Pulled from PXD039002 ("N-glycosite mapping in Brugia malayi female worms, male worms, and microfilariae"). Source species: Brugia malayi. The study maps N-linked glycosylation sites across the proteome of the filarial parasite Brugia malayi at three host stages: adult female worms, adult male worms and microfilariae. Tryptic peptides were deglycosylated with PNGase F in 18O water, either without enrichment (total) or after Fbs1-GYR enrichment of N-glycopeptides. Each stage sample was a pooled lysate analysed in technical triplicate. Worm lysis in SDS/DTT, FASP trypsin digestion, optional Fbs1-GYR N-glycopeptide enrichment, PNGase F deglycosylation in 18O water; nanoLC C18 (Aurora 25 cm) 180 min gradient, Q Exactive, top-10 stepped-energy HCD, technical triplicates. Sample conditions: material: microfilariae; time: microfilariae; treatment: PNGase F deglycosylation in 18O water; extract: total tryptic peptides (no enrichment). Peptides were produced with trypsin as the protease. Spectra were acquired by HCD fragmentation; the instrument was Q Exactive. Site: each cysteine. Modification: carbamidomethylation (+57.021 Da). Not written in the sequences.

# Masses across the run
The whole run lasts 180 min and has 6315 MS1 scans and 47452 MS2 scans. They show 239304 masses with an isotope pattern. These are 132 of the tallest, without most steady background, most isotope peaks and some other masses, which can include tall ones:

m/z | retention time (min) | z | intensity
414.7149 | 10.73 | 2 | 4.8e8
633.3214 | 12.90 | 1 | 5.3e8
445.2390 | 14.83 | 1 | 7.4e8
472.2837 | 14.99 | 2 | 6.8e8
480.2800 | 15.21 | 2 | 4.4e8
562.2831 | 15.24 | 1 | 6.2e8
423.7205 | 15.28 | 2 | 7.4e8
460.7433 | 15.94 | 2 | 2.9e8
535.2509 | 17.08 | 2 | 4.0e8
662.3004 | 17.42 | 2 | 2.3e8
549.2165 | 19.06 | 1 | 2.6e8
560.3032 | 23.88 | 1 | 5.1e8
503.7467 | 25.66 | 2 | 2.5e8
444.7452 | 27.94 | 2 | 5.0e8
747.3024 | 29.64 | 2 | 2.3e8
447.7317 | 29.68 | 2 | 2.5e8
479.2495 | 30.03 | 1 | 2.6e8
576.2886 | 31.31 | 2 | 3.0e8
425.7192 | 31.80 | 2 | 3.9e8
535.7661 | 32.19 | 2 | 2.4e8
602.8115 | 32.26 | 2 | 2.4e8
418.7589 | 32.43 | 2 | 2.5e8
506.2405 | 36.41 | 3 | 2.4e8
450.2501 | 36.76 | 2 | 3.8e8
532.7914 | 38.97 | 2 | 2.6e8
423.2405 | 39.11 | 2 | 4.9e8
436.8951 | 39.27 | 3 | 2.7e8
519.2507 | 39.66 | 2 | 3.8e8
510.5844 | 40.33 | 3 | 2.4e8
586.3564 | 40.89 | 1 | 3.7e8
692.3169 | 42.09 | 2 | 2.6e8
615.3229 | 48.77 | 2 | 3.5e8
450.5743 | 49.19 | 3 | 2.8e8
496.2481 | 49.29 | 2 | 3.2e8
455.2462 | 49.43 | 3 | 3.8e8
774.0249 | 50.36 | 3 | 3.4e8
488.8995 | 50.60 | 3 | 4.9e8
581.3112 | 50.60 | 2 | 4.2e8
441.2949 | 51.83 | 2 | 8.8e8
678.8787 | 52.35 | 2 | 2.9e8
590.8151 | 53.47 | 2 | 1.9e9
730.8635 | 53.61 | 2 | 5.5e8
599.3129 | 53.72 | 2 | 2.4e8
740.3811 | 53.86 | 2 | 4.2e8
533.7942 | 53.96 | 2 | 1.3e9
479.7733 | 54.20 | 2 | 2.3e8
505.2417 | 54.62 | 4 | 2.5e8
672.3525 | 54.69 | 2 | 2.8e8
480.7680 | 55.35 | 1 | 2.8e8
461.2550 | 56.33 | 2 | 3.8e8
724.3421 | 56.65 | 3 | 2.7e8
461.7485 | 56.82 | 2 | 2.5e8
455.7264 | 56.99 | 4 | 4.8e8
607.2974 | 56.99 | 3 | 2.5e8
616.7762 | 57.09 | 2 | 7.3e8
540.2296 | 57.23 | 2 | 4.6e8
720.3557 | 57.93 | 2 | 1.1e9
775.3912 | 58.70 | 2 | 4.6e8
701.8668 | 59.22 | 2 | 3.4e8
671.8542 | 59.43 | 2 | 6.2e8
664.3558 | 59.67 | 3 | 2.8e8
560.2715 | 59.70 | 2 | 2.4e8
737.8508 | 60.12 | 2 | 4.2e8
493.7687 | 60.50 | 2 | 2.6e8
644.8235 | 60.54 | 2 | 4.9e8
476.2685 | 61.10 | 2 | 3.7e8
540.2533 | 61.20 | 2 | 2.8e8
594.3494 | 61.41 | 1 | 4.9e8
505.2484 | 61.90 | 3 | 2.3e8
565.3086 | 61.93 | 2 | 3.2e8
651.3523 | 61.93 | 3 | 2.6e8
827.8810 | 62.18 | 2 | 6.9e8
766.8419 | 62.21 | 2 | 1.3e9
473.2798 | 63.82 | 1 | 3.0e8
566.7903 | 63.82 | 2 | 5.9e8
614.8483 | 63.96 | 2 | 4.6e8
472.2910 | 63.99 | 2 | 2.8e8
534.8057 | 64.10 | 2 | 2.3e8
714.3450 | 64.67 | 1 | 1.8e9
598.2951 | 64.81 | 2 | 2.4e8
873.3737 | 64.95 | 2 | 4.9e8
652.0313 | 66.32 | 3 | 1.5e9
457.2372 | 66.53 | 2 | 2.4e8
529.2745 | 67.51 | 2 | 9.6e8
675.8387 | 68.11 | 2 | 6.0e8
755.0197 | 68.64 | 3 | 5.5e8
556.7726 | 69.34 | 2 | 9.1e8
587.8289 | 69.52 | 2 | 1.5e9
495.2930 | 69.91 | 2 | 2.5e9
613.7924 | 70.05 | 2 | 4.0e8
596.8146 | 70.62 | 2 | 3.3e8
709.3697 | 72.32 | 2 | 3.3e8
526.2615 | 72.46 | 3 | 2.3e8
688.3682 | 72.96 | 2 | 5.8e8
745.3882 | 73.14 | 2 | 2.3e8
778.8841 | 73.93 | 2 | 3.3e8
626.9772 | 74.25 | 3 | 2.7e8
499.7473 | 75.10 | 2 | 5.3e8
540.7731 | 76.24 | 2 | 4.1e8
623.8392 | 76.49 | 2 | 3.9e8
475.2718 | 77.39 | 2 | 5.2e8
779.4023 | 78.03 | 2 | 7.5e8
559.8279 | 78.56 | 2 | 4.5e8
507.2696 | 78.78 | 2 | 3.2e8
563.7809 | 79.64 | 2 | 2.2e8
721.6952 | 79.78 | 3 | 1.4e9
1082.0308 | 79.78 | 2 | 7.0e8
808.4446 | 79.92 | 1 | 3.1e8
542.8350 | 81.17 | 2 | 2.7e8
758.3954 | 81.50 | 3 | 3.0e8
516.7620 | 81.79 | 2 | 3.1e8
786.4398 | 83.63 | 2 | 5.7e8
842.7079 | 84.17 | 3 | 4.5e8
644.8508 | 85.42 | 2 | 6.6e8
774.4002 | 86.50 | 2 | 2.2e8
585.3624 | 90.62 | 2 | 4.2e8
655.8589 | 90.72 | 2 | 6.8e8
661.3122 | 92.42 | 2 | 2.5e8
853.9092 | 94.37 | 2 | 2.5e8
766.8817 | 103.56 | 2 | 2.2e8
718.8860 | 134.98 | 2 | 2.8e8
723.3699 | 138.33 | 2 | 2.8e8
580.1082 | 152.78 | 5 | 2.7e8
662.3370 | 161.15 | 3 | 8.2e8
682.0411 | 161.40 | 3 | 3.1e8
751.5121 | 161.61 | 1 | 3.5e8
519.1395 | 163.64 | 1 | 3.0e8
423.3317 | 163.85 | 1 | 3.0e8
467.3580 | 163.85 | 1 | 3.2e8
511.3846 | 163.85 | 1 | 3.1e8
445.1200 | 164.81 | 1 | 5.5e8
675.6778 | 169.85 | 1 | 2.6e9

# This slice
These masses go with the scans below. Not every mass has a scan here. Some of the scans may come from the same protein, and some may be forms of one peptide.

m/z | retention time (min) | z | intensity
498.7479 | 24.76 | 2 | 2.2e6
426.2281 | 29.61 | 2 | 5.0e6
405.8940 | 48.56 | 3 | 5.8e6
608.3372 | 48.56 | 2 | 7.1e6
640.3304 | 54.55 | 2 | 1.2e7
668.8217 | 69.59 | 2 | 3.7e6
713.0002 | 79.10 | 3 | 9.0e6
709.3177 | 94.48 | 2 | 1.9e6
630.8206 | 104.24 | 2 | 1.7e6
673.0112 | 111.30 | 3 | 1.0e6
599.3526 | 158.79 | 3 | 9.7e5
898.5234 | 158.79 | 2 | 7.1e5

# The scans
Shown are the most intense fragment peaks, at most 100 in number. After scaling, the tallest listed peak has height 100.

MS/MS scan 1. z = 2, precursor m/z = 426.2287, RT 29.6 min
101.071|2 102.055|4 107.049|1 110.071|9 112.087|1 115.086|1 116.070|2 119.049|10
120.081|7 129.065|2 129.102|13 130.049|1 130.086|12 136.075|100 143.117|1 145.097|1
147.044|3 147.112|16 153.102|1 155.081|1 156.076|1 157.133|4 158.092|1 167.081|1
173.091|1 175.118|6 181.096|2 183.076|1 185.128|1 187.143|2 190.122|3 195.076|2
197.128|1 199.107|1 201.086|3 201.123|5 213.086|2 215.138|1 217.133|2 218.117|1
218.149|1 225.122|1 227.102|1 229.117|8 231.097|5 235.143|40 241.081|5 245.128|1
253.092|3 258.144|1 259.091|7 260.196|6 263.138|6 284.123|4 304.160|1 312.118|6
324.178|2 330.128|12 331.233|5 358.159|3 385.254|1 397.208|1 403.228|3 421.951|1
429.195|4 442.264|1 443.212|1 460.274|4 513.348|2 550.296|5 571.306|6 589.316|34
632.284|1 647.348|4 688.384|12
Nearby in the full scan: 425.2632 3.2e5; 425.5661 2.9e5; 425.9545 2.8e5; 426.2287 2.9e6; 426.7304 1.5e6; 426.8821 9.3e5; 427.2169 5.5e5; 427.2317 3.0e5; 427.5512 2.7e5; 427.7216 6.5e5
Labelled peaks: imm. E = 102.055 | y1-H2O = 129.102 | y1-NH3 = 130.086 | imm. Y = 136.075 | y1 = 147.112 | internal AI-CO = 157.133 | internal EA-CO = 173.091 | internal EA-H2O = 183.076 | internal AI = 185.128 | internal EA = 201.086 | internal VE-CO = 201.123 | internal VE = 229.117 | internal EE-CO = 231.097 | a2 = 235.143 | internal EE-H2O = 241.081 | b2-H2O = 245.128 | internal EE = 259.091 | y2 = 260.196 | b2 = 263.138 | internal EEA-H2O = 312.118 | internal EEA = 330.128 | y3 = 331.233 | internal VEE = 358.159 | internal VEEA = 429.195 | y4-H2O = 442.264 | internal EEAI = 443.212 | y4 = 460.274 | y5-H2O = 571.306 | y5 = 589.316 | y6 = 688.384
Likeliest peptide: YVEEAIK (prob. 99%)
Protein: glutamine synthetase (Bm13752, A0A4E9F1V3)

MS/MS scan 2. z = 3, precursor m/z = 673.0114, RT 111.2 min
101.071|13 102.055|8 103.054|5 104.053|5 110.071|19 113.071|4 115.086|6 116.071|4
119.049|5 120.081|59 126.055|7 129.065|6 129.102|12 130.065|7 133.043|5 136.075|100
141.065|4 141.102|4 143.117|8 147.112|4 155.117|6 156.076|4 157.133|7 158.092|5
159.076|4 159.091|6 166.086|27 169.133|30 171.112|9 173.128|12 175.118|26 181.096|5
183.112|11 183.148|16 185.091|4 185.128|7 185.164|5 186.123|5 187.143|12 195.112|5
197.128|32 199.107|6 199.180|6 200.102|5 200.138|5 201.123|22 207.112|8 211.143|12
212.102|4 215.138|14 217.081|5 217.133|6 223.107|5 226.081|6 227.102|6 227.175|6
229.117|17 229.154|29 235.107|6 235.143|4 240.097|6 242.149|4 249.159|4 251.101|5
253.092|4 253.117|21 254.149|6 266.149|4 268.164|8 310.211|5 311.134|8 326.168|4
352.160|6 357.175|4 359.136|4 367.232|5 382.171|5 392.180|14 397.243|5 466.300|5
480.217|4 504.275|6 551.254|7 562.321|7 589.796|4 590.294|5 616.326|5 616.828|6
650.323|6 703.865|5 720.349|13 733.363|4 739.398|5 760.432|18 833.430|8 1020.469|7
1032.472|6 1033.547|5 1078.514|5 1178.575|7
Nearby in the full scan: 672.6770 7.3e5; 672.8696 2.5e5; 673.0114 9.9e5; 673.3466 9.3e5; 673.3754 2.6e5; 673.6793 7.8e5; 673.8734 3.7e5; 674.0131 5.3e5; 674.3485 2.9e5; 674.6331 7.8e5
Labelled peaks: -
Likeliest peptide: unknown

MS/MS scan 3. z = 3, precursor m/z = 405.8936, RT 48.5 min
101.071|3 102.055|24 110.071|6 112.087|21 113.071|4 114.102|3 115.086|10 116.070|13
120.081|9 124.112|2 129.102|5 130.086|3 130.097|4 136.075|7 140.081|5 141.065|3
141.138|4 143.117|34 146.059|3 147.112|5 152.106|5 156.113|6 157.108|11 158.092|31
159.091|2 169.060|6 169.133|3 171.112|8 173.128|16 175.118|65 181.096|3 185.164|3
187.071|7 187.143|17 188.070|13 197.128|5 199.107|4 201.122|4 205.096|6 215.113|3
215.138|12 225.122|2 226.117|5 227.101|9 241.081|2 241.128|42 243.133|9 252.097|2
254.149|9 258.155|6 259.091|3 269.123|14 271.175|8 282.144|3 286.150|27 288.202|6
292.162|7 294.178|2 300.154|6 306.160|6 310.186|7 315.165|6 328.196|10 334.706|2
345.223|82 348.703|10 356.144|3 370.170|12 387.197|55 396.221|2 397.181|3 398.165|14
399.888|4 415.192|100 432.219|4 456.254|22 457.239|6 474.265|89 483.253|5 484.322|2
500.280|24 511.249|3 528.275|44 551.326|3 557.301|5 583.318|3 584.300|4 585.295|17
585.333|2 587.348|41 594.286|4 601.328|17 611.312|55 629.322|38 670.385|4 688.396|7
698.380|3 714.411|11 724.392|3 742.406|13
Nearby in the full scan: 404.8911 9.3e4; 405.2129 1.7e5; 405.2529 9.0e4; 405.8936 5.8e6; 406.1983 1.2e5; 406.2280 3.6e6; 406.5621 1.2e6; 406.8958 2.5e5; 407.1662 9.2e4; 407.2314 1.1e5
Labelled peaks: imm. E = 102.055 | imm. R-NH3 = 112.087 | internal GI-CO = 143.117 | y1-H2O = 157.108 | y1-NH3 = 158.092 | internal EG-H2O = 169.060 | internal GI = 171.112 | y1 = 175.118 | internal EG = 187.071 | internal LT-CO = 187.143 | internal LT-H2O = 197.128 | internal LT = 215.138 | internal EL-H2O = 225.122 | internal EE-H2O = 241.081 | internal EL = 243.133 | a2 = 258.155 | internal EE = 259.091 | b2-NH3 = 269.123 | y2-NH3 = 271.175 | internal LEG-H2O = 282.144 | b2 = 286.150 | y2 = 288.202 | y5++ = 294.178 | internal LEG = 300.154 | b5-H2O++ = 306.160 | b5++ = 315.165 | y3-NH3 = 328.196 | y3 = 345.223 | a3 = 387.197 | b3-H2O = 397.181 | b3-NH3 = 398.165 | precursor-H2O+++ = 399.888 | b3 = 415.192 | y4-H2O = 456.254 | y4-NH3 = 457.239 | y4 = 474.265 | a4 = 500.280 | b4-NH3 = 511.249 | b4 = 528.275 | y5 = 587.348 | a5 = 601.328 | b5-H2O = 611.312 | b5 = 629.322 | y6-H2O = 670.385 | y6 = 688.396 | a6 = 714.411 | b6-H2O = 724.392 | b6 = 742.406
Likeliest peptide: REELTLEGIR (prob. 99%)
Protein: Eukaryotic initiation factor 4A (bma-inf-1, A0A0H5S3A6)

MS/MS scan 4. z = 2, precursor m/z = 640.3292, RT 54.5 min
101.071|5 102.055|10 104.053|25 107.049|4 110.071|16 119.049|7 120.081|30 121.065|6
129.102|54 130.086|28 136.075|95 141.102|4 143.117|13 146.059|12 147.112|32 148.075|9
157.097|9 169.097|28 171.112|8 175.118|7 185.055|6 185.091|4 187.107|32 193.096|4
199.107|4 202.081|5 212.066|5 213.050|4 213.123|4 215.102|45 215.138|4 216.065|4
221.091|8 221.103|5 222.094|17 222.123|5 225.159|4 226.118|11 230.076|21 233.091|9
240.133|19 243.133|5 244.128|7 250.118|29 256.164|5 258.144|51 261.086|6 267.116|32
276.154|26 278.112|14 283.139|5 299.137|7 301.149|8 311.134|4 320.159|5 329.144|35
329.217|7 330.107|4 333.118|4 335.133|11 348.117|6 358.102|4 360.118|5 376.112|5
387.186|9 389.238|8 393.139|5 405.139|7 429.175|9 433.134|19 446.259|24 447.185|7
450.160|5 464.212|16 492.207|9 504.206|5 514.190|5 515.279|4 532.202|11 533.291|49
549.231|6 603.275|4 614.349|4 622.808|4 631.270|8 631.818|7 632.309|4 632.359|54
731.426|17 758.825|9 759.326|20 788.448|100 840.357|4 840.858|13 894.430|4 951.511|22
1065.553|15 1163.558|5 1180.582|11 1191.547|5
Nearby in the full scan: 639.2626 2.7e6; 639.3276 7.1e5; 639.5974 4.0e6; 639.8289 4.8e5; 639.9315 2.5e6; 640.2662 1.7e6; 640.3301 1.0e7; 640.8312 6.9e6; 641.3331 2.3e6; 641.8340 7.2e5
Labelled peaks: imm. E = 102.055 | y1-H2O = 129.102 | y1-NH3 = 130.086 | imm. Y = 136.075 | internal GL-CO = 143.117 | y1 = 147.112 | internal GV = 157.097 | internal GL = 171.112 | a2 = 187.107 | internal YG-CO = 193.096 | internal DN-CO = 202.081 | b2 = 215.102 | internal LE-CO = 215.138 | internal YG = 221.091 | internal VSG-H2O = 226.118 | internal DN = 230.076 | internal LE = 243.133 | internal VSG = 244.128 | internal NY-CO = 250.118 | internal GVV = 256.164 | y2-H2O = 258.144 | y2 = 276.154 | internal NY = 278.112 | a3 = 301.149 | b3-H2O = 311.134 | internal YGV = 320.159 | b3 = 329.144 | internal NYG = 335.133 | internal SGLE = 387.186 | y3 = 389.238 | internal DNY = 393.139 | y4 = 446.259 | internal DNYG = 450.160 | a4 = 464.212 | b4 = 492.207 | y5-H2O = 515.279 | b5-NH3 = 532.202 | y5 = 533.291 | b5 = 549.231 | y6-H2O = 614.349 | b6-NH3 = 631.270 | precursor-NH3++ = 631.818 | y6 = 632.359 | y7 = 731.426 | y8 = 788.448 | y9 = 951.511 | y10 = 1065.553 | y11-NH3 = 1163.558 | y11 = 1180.582
Likeliest peptide: VDNYGVVSGLEK (prob. 99%)
Protein: cathepsin X (CPZ-1, Q6E7B0)

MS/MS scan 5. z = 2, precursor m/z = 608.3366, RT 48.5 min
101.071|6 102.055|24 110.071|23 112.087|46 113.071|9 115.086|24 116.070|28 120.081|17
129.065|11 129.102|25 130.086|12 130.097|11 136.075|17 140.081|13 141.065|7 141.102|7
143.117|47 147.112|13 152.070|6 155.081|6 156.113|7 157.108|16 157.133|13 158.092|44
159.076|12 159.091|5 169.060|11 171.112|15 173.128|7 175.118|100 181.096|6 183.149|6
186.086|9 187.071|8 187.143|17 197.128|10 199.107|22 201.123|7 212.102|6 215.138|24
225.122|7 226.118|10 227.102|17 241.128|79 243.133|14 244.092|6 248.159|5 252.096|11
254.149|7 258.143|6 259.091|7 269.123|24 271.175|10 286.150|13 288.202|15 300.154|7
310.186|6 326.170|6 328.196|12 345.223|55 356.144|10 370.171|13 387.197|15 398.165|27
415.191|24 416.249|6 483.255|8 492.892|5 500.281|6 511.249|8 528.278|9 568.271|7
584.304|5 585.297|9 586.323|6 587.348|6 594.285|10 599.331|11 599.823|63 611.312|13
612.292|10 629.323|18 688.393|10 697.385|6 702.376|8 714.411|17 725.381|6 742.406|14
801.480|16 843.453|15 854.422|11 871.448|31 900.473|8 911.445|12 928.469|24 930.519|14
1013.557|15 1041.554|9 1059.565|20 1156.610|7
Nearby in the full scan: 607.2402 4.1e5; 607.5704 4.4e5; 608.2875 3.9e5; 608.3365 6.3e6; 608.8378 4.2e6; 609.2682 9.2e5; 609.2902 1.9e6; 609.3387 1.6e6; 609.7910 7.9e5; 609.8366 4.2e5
Same neutral mass as scan 3, in a different charge state and at about the same time. The peaks in common include scan 3's b4, b5, b6, y1, y2, y3, y5 and y6.
Labelled peaks: imm. E = 102.055 | imm. R-NH3 = 112.087 | internal GI-CO = 143.117 | y1-H2O = 157.108 | y1-NH3 = 158.092 | internal EG-CO = 159.076 | internal EG-H2O = 169.060 | internal GI = 171.112 | y1 = 175.118 | internal EG = 187.071 | internal LT-CO = 187.143 | internal LT-H2O = 197.128 | internal LT = 215.138 | internal EL-H2O = 225.122 | internal EL = 243.133 | internal EE = 259.091 | b2-NH3 = 269.123 | y2-NH3 = 271.175 | b2 = 286.150 | y2 = 288.202 | internal LEG = 300.154 | y3-NH3 = 328.196 | y3 = 345.223 | a3 = 387.197 | b3-NH3 = 398.165 | b3 = 415.191 | a4 = 500.281 | b4-NH3 = 511.249 | b4 = 528.278 | y5 = 587.348 | precursor-H2O++ = 599.331 | precursor-NH3++ = 599.823 | b5-H2O = 611.312 | b5-NH3 = 612.292 | b5 = 629.323 | y6 = 688.393 | a6 = 714.411 | b6-NH3 = 725.381 | b6 = 742.406 | y7 = 801.480 | a7 = 843.453 | b7-NH3 = 854.422 | b7 = 871.448 | a8 = 900.473 | b8-NH3 = 911.445 | b8 = 928.469 | y8 = 930.519 | a9 = 1013.557 | b9 = 1041.554 | y9 = 1059.565
Likeliest peptide: REELTLEGIR (prob. 99%)
Protein: Eukaryotic initiation factor 4A (bma-inf-1, A0A0H5S3A6)

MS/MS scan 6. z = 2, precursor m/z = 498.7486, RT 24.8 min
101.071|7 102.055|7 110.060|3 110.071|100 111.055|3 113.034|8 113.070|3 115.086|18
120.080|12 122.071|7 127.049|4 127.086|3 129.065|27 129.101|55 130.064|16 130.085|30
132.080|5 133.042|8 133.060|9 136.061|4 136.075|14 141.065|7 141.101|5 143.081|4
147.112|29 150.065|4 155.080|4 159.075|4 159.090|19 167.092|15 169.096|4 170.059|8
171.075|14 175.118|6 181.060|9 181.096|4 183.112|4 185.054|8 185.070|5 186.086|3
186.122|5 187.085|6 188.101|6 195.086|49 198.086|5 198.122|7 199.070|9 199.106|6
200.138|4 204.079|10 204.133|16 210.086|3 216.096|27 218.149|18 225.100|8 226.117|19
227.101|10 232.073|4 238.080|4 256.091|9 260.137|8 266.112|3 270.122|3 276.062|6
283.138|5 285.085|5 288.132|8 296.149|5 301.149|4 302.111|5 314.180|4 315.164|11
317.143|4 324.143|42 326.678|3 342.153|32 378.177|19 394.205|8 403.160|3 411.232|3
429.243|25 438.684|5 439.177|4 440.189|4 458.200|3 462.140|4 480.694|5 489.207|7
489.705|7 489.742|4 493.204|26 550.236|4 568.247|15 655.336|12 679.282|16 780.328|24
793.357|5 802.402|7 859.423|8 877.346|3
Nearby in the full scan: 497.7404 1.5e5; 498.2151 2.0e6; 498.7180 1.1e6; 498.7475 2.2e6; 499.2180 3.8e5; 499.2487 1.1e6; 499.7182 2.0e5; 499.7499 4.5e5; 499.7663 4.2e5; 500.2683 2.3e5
Labelled peaks: imm. Q = 101.071 | imm. E = 102.055 | imm. H = 110.071 | imm. F = 120.080 | y1-H2O = 129.101 | y1-NH3 = 130.085 | y1 = 147.112 | a2 = 167.092 | y2-H2O = 186.122 | b2 = 195.086 | y2 = 204.133 | internal PQG = 283.138 | y3-H2O = 314.180 | y3-NH3 = 315.164 | b3-H2O = 324.143 | b3 = 342.153 | y4-H2O = 411.232 | y4 = 429.243 | precursor-H2O++ = 489.742 | b5-H2O = 550.236 | b5 = 568.247 | y6 = 655.336 | b7 = 793.357 | y7 = 802.402 | y8 = 859.423
Likeliest peptide: HGFPEPQGK (prob. 99%)
Protein: glutamine synthetase (Bm13752, A0A4E9F1V3)

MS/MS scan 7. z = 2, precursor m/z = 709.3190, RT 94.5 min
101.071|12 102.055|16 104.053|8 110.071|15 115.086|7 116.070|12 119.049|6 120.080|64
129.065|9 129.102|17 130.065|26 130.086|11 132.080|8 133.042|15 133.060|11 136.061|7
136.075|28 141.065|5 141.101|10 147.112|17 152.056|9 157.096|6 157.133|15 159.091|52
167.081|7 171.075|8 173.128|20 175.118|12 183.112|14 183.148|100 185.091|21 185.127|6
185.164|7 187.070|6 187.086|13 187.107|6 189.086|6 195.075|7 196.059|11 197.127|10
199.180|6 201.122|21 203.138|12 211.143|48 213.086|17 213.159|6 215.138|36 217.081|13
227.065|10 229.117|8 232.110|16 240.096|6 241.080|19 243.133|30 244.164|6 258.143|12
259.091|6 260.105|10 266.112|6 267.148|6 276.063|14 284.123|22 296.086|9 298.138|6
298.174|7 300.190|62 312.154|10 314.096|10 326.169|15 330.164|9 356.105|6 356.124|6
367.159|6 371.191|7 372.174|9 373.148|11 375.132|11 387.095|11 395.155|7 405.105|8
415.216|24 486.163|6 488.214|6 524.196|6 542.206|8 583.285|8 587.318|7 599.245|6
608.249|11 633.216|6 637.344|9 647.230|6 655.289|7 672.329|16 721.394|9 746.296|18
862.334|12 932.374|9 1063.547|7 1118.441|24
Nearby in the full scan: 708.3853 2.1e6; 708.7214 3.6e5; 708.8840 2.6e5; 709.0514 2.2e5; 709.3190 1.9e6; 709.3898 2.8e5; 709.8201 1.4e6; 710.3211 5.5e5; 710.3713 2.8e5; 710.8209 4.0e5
Labelled peaks: imm. E = 102.055 | imm. C(cam) = 133.042 | imm. W = 159.091 | y2-H2O = 185.127 | y2 = 203.138 | a2 = 215.138 | b2 = 243.133 | internal ADP = 284.123 | y3 = 300.190 | internal DPI = 326.169 | b3 = 372.174 | internal WAD = 373.148 | internal DCV = 375.132 | internal EDC-H2O = 387.095 | internal EDC = 405.105 | y4 = 415.216 | b5 = 647.230 | y6 = 672.329 | b6 = 746.296 | b7 = 932.374 | b9 = 1118.441
Likeliest peptide: IEEDCVWADPIA (prob. 99%)
Protein: cathepsin X (CPZ-1, Q6E7B0)

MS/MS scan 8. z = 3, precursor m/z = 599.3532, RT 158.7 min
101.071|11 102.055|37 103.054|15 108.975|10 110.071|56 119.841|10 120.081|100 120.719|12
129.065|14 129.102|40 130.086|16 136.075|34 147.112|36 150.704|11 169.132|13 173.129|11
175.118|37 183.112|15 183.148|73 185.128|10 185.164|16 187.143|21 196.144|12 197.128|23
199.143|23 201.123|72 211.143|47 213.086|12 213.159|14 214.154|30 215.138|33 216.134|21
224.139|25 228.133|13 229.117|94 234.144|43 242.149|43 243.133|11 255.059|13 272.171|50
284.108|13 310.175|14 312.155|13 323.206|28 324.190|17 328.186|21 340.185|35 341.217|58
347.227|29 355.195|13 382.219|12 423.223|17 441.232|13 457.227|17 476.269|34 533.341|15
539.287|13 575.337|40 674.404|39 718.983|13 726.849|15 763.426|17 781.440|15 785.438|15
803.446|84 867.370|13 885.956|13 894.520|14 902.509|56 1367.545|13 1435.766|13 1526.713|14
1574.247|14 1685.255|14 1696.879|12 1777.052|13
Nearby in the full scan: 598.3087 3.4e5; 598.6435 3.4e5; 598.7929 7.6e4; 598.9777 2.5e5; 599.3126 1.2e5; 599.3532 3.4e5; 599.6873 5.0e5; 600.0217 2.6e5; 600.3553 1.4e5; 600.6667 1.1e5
Labelled peaks: a1 = 101.071 | imm. E = 102.055 | y1-H2O = 129.102 | y1-NH3 = 130.086 | y1 = 147.112 | a2 = 214.154 | y2-H2O = 216.134 | b2-H2O = 224.139 | y2 = 234.144 | b2 = 242.149 | internal VEV-H2O = 310.175 | b3-H2O = 323.206 | b3-NH3 = 324.190 | internal VEV = 328.186 | internal PIE = 340.185 | b3 = 341.217 | y3 = 347.227 | internal PIET = 441.232 | internal EVVE = 457.227 | y4 = 476.269 | b5-H2O = 533.341 | y5 = 575.337 | y6 = 674.404 | b7-H2O = 763.426 | b7 = 781.440 | y7-H2O = 785.438 | y7 = 803.446 | b8 = 894.520 | y8 = 902.509
Likeliest peptide: QLVPIETLVEVVELSK (prob. 99%)
Protein: C2H2-type domain-containing protein (Bm17571, A0A4E9FFK3)

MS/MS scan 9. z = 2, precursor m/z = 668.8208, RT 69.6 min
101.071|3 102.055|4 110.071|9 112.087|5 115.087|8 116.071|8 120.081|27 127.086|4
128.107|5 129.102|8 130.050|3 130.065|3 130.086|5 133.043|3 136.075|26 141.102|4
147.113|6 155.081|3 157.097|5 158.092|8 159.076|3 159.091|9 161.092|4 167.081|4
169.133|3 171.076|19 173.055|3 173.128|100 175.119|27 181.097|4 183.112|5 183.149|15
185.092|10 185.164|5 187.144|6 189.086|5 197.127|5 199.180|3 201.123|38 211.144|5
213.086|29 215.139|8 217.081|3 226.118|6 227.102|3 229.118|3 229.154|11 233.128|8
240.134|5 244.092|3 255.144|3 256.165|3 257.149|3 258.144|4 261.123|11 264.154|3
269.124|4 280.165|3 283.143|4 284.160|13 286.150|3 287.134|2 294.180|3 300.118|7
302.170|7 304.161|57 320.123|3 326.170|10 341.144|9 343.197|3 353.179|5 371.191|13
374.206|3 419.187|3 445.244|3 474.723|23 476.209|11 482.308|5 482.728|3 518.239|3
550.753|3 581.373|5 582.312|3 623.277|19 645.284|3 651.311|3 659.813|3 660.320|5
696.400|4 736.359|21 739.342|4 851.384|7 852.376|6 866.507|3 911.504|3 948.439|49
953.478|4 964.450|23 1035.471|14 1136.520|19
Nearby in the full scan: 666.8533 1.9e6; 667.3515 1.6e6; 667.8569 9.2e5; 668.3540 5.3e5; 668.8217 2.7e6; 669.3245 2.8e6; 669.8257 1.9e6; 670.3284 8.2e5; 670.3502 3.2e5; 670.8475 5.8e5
Labelled peaks: imm. E = 102.055 | imm. R-NH3 = 112.087 | imm. F = 120.081 | internal SP-CO = 157.097 | y1-NH3 = 158.092 | internal TS-CO = 161.092 | internal SP-H2O = 167.081 | internal TS-H2O = 171.076 | internal GD = 173.055 | a2 = 173.128 | y1 = 175.119 | b2-H2O = 183.112 | internal SP = 185.092 | internal LT-CO = 187.144 | internal TS = 189.086 | internal LT-H2O = 197.127 | b2 = 201.123 | internal PD = 213.086 | internal LT = 215.139 | internal DL = 229.118 | b3-H2O = 284.160 | y2-H2O = 286.150 | y2-NH3 = 287.134 | internal SPD = 300.118 | b3 = 302.170 | y2 = 304.161 | internal FGD = 320.123 | internal PDL = 326.170 | b4-H2O = 371.191 | y3 = 419.187 | y8++ = 474.723 | y4 = 476.209 | y9++ = 518.239 | y5 = 623.277 | internal PDLFGD = 645.284 | precursor-H2O++ = 659.813 | precursor-H2O++ 13C = 660.320 | y6 = 736.359 | y7 = 851.384 | y8 = 948.439 | y9 = 1035.471 | y10 = 1136.520
Likeliest peptide: SLTSPDLFGDER (prob. 99%)
Protein: BMA-NPP-1 (Bma-npp-1, A0A0J9XR36)

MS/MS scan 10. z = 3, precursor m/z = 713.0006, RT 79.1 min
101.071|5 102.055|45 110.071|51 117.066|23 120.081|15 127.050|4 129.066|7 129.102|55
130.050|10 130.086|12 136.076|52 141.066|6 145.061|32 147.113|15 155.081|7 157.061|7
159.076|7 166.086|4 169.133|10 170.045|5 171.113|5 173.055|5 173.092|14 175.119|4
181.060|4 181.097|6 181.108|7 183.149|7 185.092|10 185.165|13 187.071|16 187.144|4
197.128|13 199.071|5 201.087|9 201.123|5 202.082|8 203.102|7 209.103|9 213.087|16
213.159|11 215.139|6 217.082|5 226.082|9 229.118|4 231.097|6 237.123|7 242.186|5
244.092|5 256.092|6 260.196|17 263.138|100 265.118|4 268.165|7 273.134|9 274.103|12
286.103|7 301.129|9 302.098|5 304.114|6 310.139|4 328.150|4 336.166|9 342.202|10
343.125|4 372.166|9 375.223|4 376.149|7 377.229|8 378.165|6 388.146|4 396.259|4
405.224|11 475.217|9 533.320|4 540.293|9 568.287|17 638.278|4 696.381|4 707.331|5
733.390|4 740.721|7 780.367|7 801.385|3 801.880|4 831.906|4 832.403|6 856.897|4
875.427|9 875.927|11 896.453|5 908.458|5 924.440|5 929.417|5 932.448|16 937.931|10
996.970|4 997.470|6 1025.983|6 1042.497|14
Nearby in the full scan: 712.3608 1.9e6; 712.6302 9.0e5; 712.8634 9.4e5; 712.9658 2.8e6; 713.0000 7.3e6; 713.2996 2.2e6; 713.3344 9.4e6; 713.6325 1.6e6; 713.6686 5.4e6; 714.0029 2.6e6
Labelled peaks: imm. E = 102.055 | imm. H = 110.071 | a2 = 117.066 | imm. F = 120.081 | b2-H2O = 127.050 | imm. Y = 136.076 | b2 = 145.061 | y1 = 166.086 | b3-H2O = 256.092 | y2 = 263.138 | internal PVA = 268.165 | b3 = 274.103 | internal SDT-H2O = 286.103 | internal SDT = 304.114 | internal PDP = 310.139 | internal AHY = 372.166 | internal YPD = 376.149 | y3 = 378.165 | b4 = 388.146 | internal KPVA = 396.259 | internal PVAH = 405.224 | y4 = 475.217 | internal PVAHY = 568.287 | y5 = 638.278 | precursor-NH3+++ = 707.331 | y15++ = 875.427 | y15++ 13C = 875.927 | b17-NH3++ = 929.417 | y16++ = 932.448 | b17++ = 937.931 | y17++ = 996.970 | y17++ 13C = 997.470 | y9 = 1042.497
Likeliest peptide: SGENSDTYLKPVAHYPDPF (prob. 99%)
Protein: glutamine synthetase (Bm13752, A0A4E9F1V3)

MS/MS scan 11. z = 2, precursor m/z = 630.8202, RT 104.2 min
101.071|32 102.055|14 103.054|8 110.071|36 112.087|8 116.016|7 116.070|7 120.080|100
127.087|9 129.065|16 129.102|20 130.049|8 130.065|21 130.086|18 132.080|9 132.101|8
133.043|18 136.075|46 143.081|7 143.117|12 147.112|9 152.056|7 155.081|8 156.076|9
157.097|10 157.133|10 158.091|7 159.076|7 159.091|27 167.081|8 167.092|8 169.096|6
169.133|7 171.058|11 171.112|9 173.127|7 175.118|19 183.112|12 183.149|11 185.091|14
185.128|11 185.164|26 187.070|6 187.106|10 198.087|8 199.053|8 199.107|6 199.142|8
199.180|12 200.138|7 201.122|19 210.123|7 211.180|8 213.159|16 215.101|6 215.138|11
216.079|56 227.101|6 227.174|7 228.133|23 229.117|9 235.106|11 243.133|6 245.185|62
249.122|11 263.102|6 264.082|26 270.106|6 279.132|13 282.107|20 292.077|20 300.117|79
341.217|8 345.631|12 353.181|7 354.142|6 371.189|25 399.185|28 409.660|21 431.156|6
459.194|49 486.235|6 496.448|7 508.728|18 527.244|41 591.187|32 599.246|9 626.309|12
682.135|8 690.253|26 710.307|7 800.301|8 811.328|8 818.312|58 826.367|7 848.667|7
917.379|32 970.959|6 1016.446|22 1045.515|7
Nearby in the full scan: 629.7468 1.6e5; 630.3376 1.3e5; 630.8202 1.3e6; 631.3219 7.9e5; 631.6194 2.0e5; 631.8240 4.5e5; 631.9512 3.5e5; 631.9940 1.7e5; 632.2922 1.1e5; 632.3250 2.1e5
Labelled peaks: imm. Q = 101.071 | y1 = 132.101 | a1 = 133.043 | y2-H2O = 227.174 | y2 = 245.185 | a2 = 264.082 | b2 = 292.077 | b5 = 591.187 | b6 = 690.253 | b7-H2O = 800.301 | b7 = 818.312 | b8 = 917.379 | b9 = 1016.446
Likeliest peptide: CMPSDVQVVLL (prob. 99%)
Protein: Eukaryotic initiation factor 4A (bma-inf-1, A0A0H5S3A6)

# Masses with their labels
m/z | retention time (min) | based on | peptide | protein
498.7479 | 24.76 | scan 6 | HGFPEPQGK | glutamine synthetase (A0A4E9F1V3)
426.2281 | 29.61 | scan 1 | YVEEAIK | glutamine synthetase (A0A4E9F1V3)
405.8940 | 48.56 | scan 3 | REELTLEGIR | bma-inf-1
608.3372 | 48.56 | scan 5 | REELTLEGIR | bma-inf-1
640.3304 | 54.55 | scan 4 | VDNYGVVSGLEK | CPZ-1
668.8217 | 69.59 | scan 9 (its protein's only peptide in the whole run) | SLTSPDLFGDER | Bma-npp-1 (rests on one peptide)
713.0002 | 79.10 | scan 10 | SGENSDTYLKPVAHYPDPF | glutamine synthetase (A0A4E9F1V3)
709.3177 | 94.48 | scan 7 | IEEDCVWADPIA | CPZ-1
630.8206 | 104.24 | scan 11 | CMPSDVQVVLL | bma-inf-1
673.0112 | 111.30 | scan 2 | no label | -
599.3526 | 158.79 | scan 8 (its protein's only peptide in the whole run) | QLVPIETLVEVVELSK | C2H2-type domain-containing protein (A0A4E9FFK3) (rests on one peptide)
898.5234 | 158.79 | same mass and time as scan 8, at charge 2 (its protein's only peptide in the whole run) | QLVPIETLVEVVELSK | C2H2-type domain-containing protein (A0A4E9FFK3) (rests on one peptide)

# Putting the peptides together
- Scans 1, 6 and 10: 3 peptides of glutamine synthetase (Bm13752, A0A4E9F1V3). These scans cover residues 73-91, 154-162 and 273-279 of its 366 residues.
- Scans 3, 5 and 11: 2 peptides of Eukaryotic initiation factor 4A (bma-inf-1, A0A0H5S3A6). These scans cover residues 211-221 and 247-256 of its 415 residues.
- Scans 4 and 7: 2 peptides of cathepsin X (CPZ-1, Q6E7B0). These scans cover residues 198-209 and 300-311 of its 311 residues.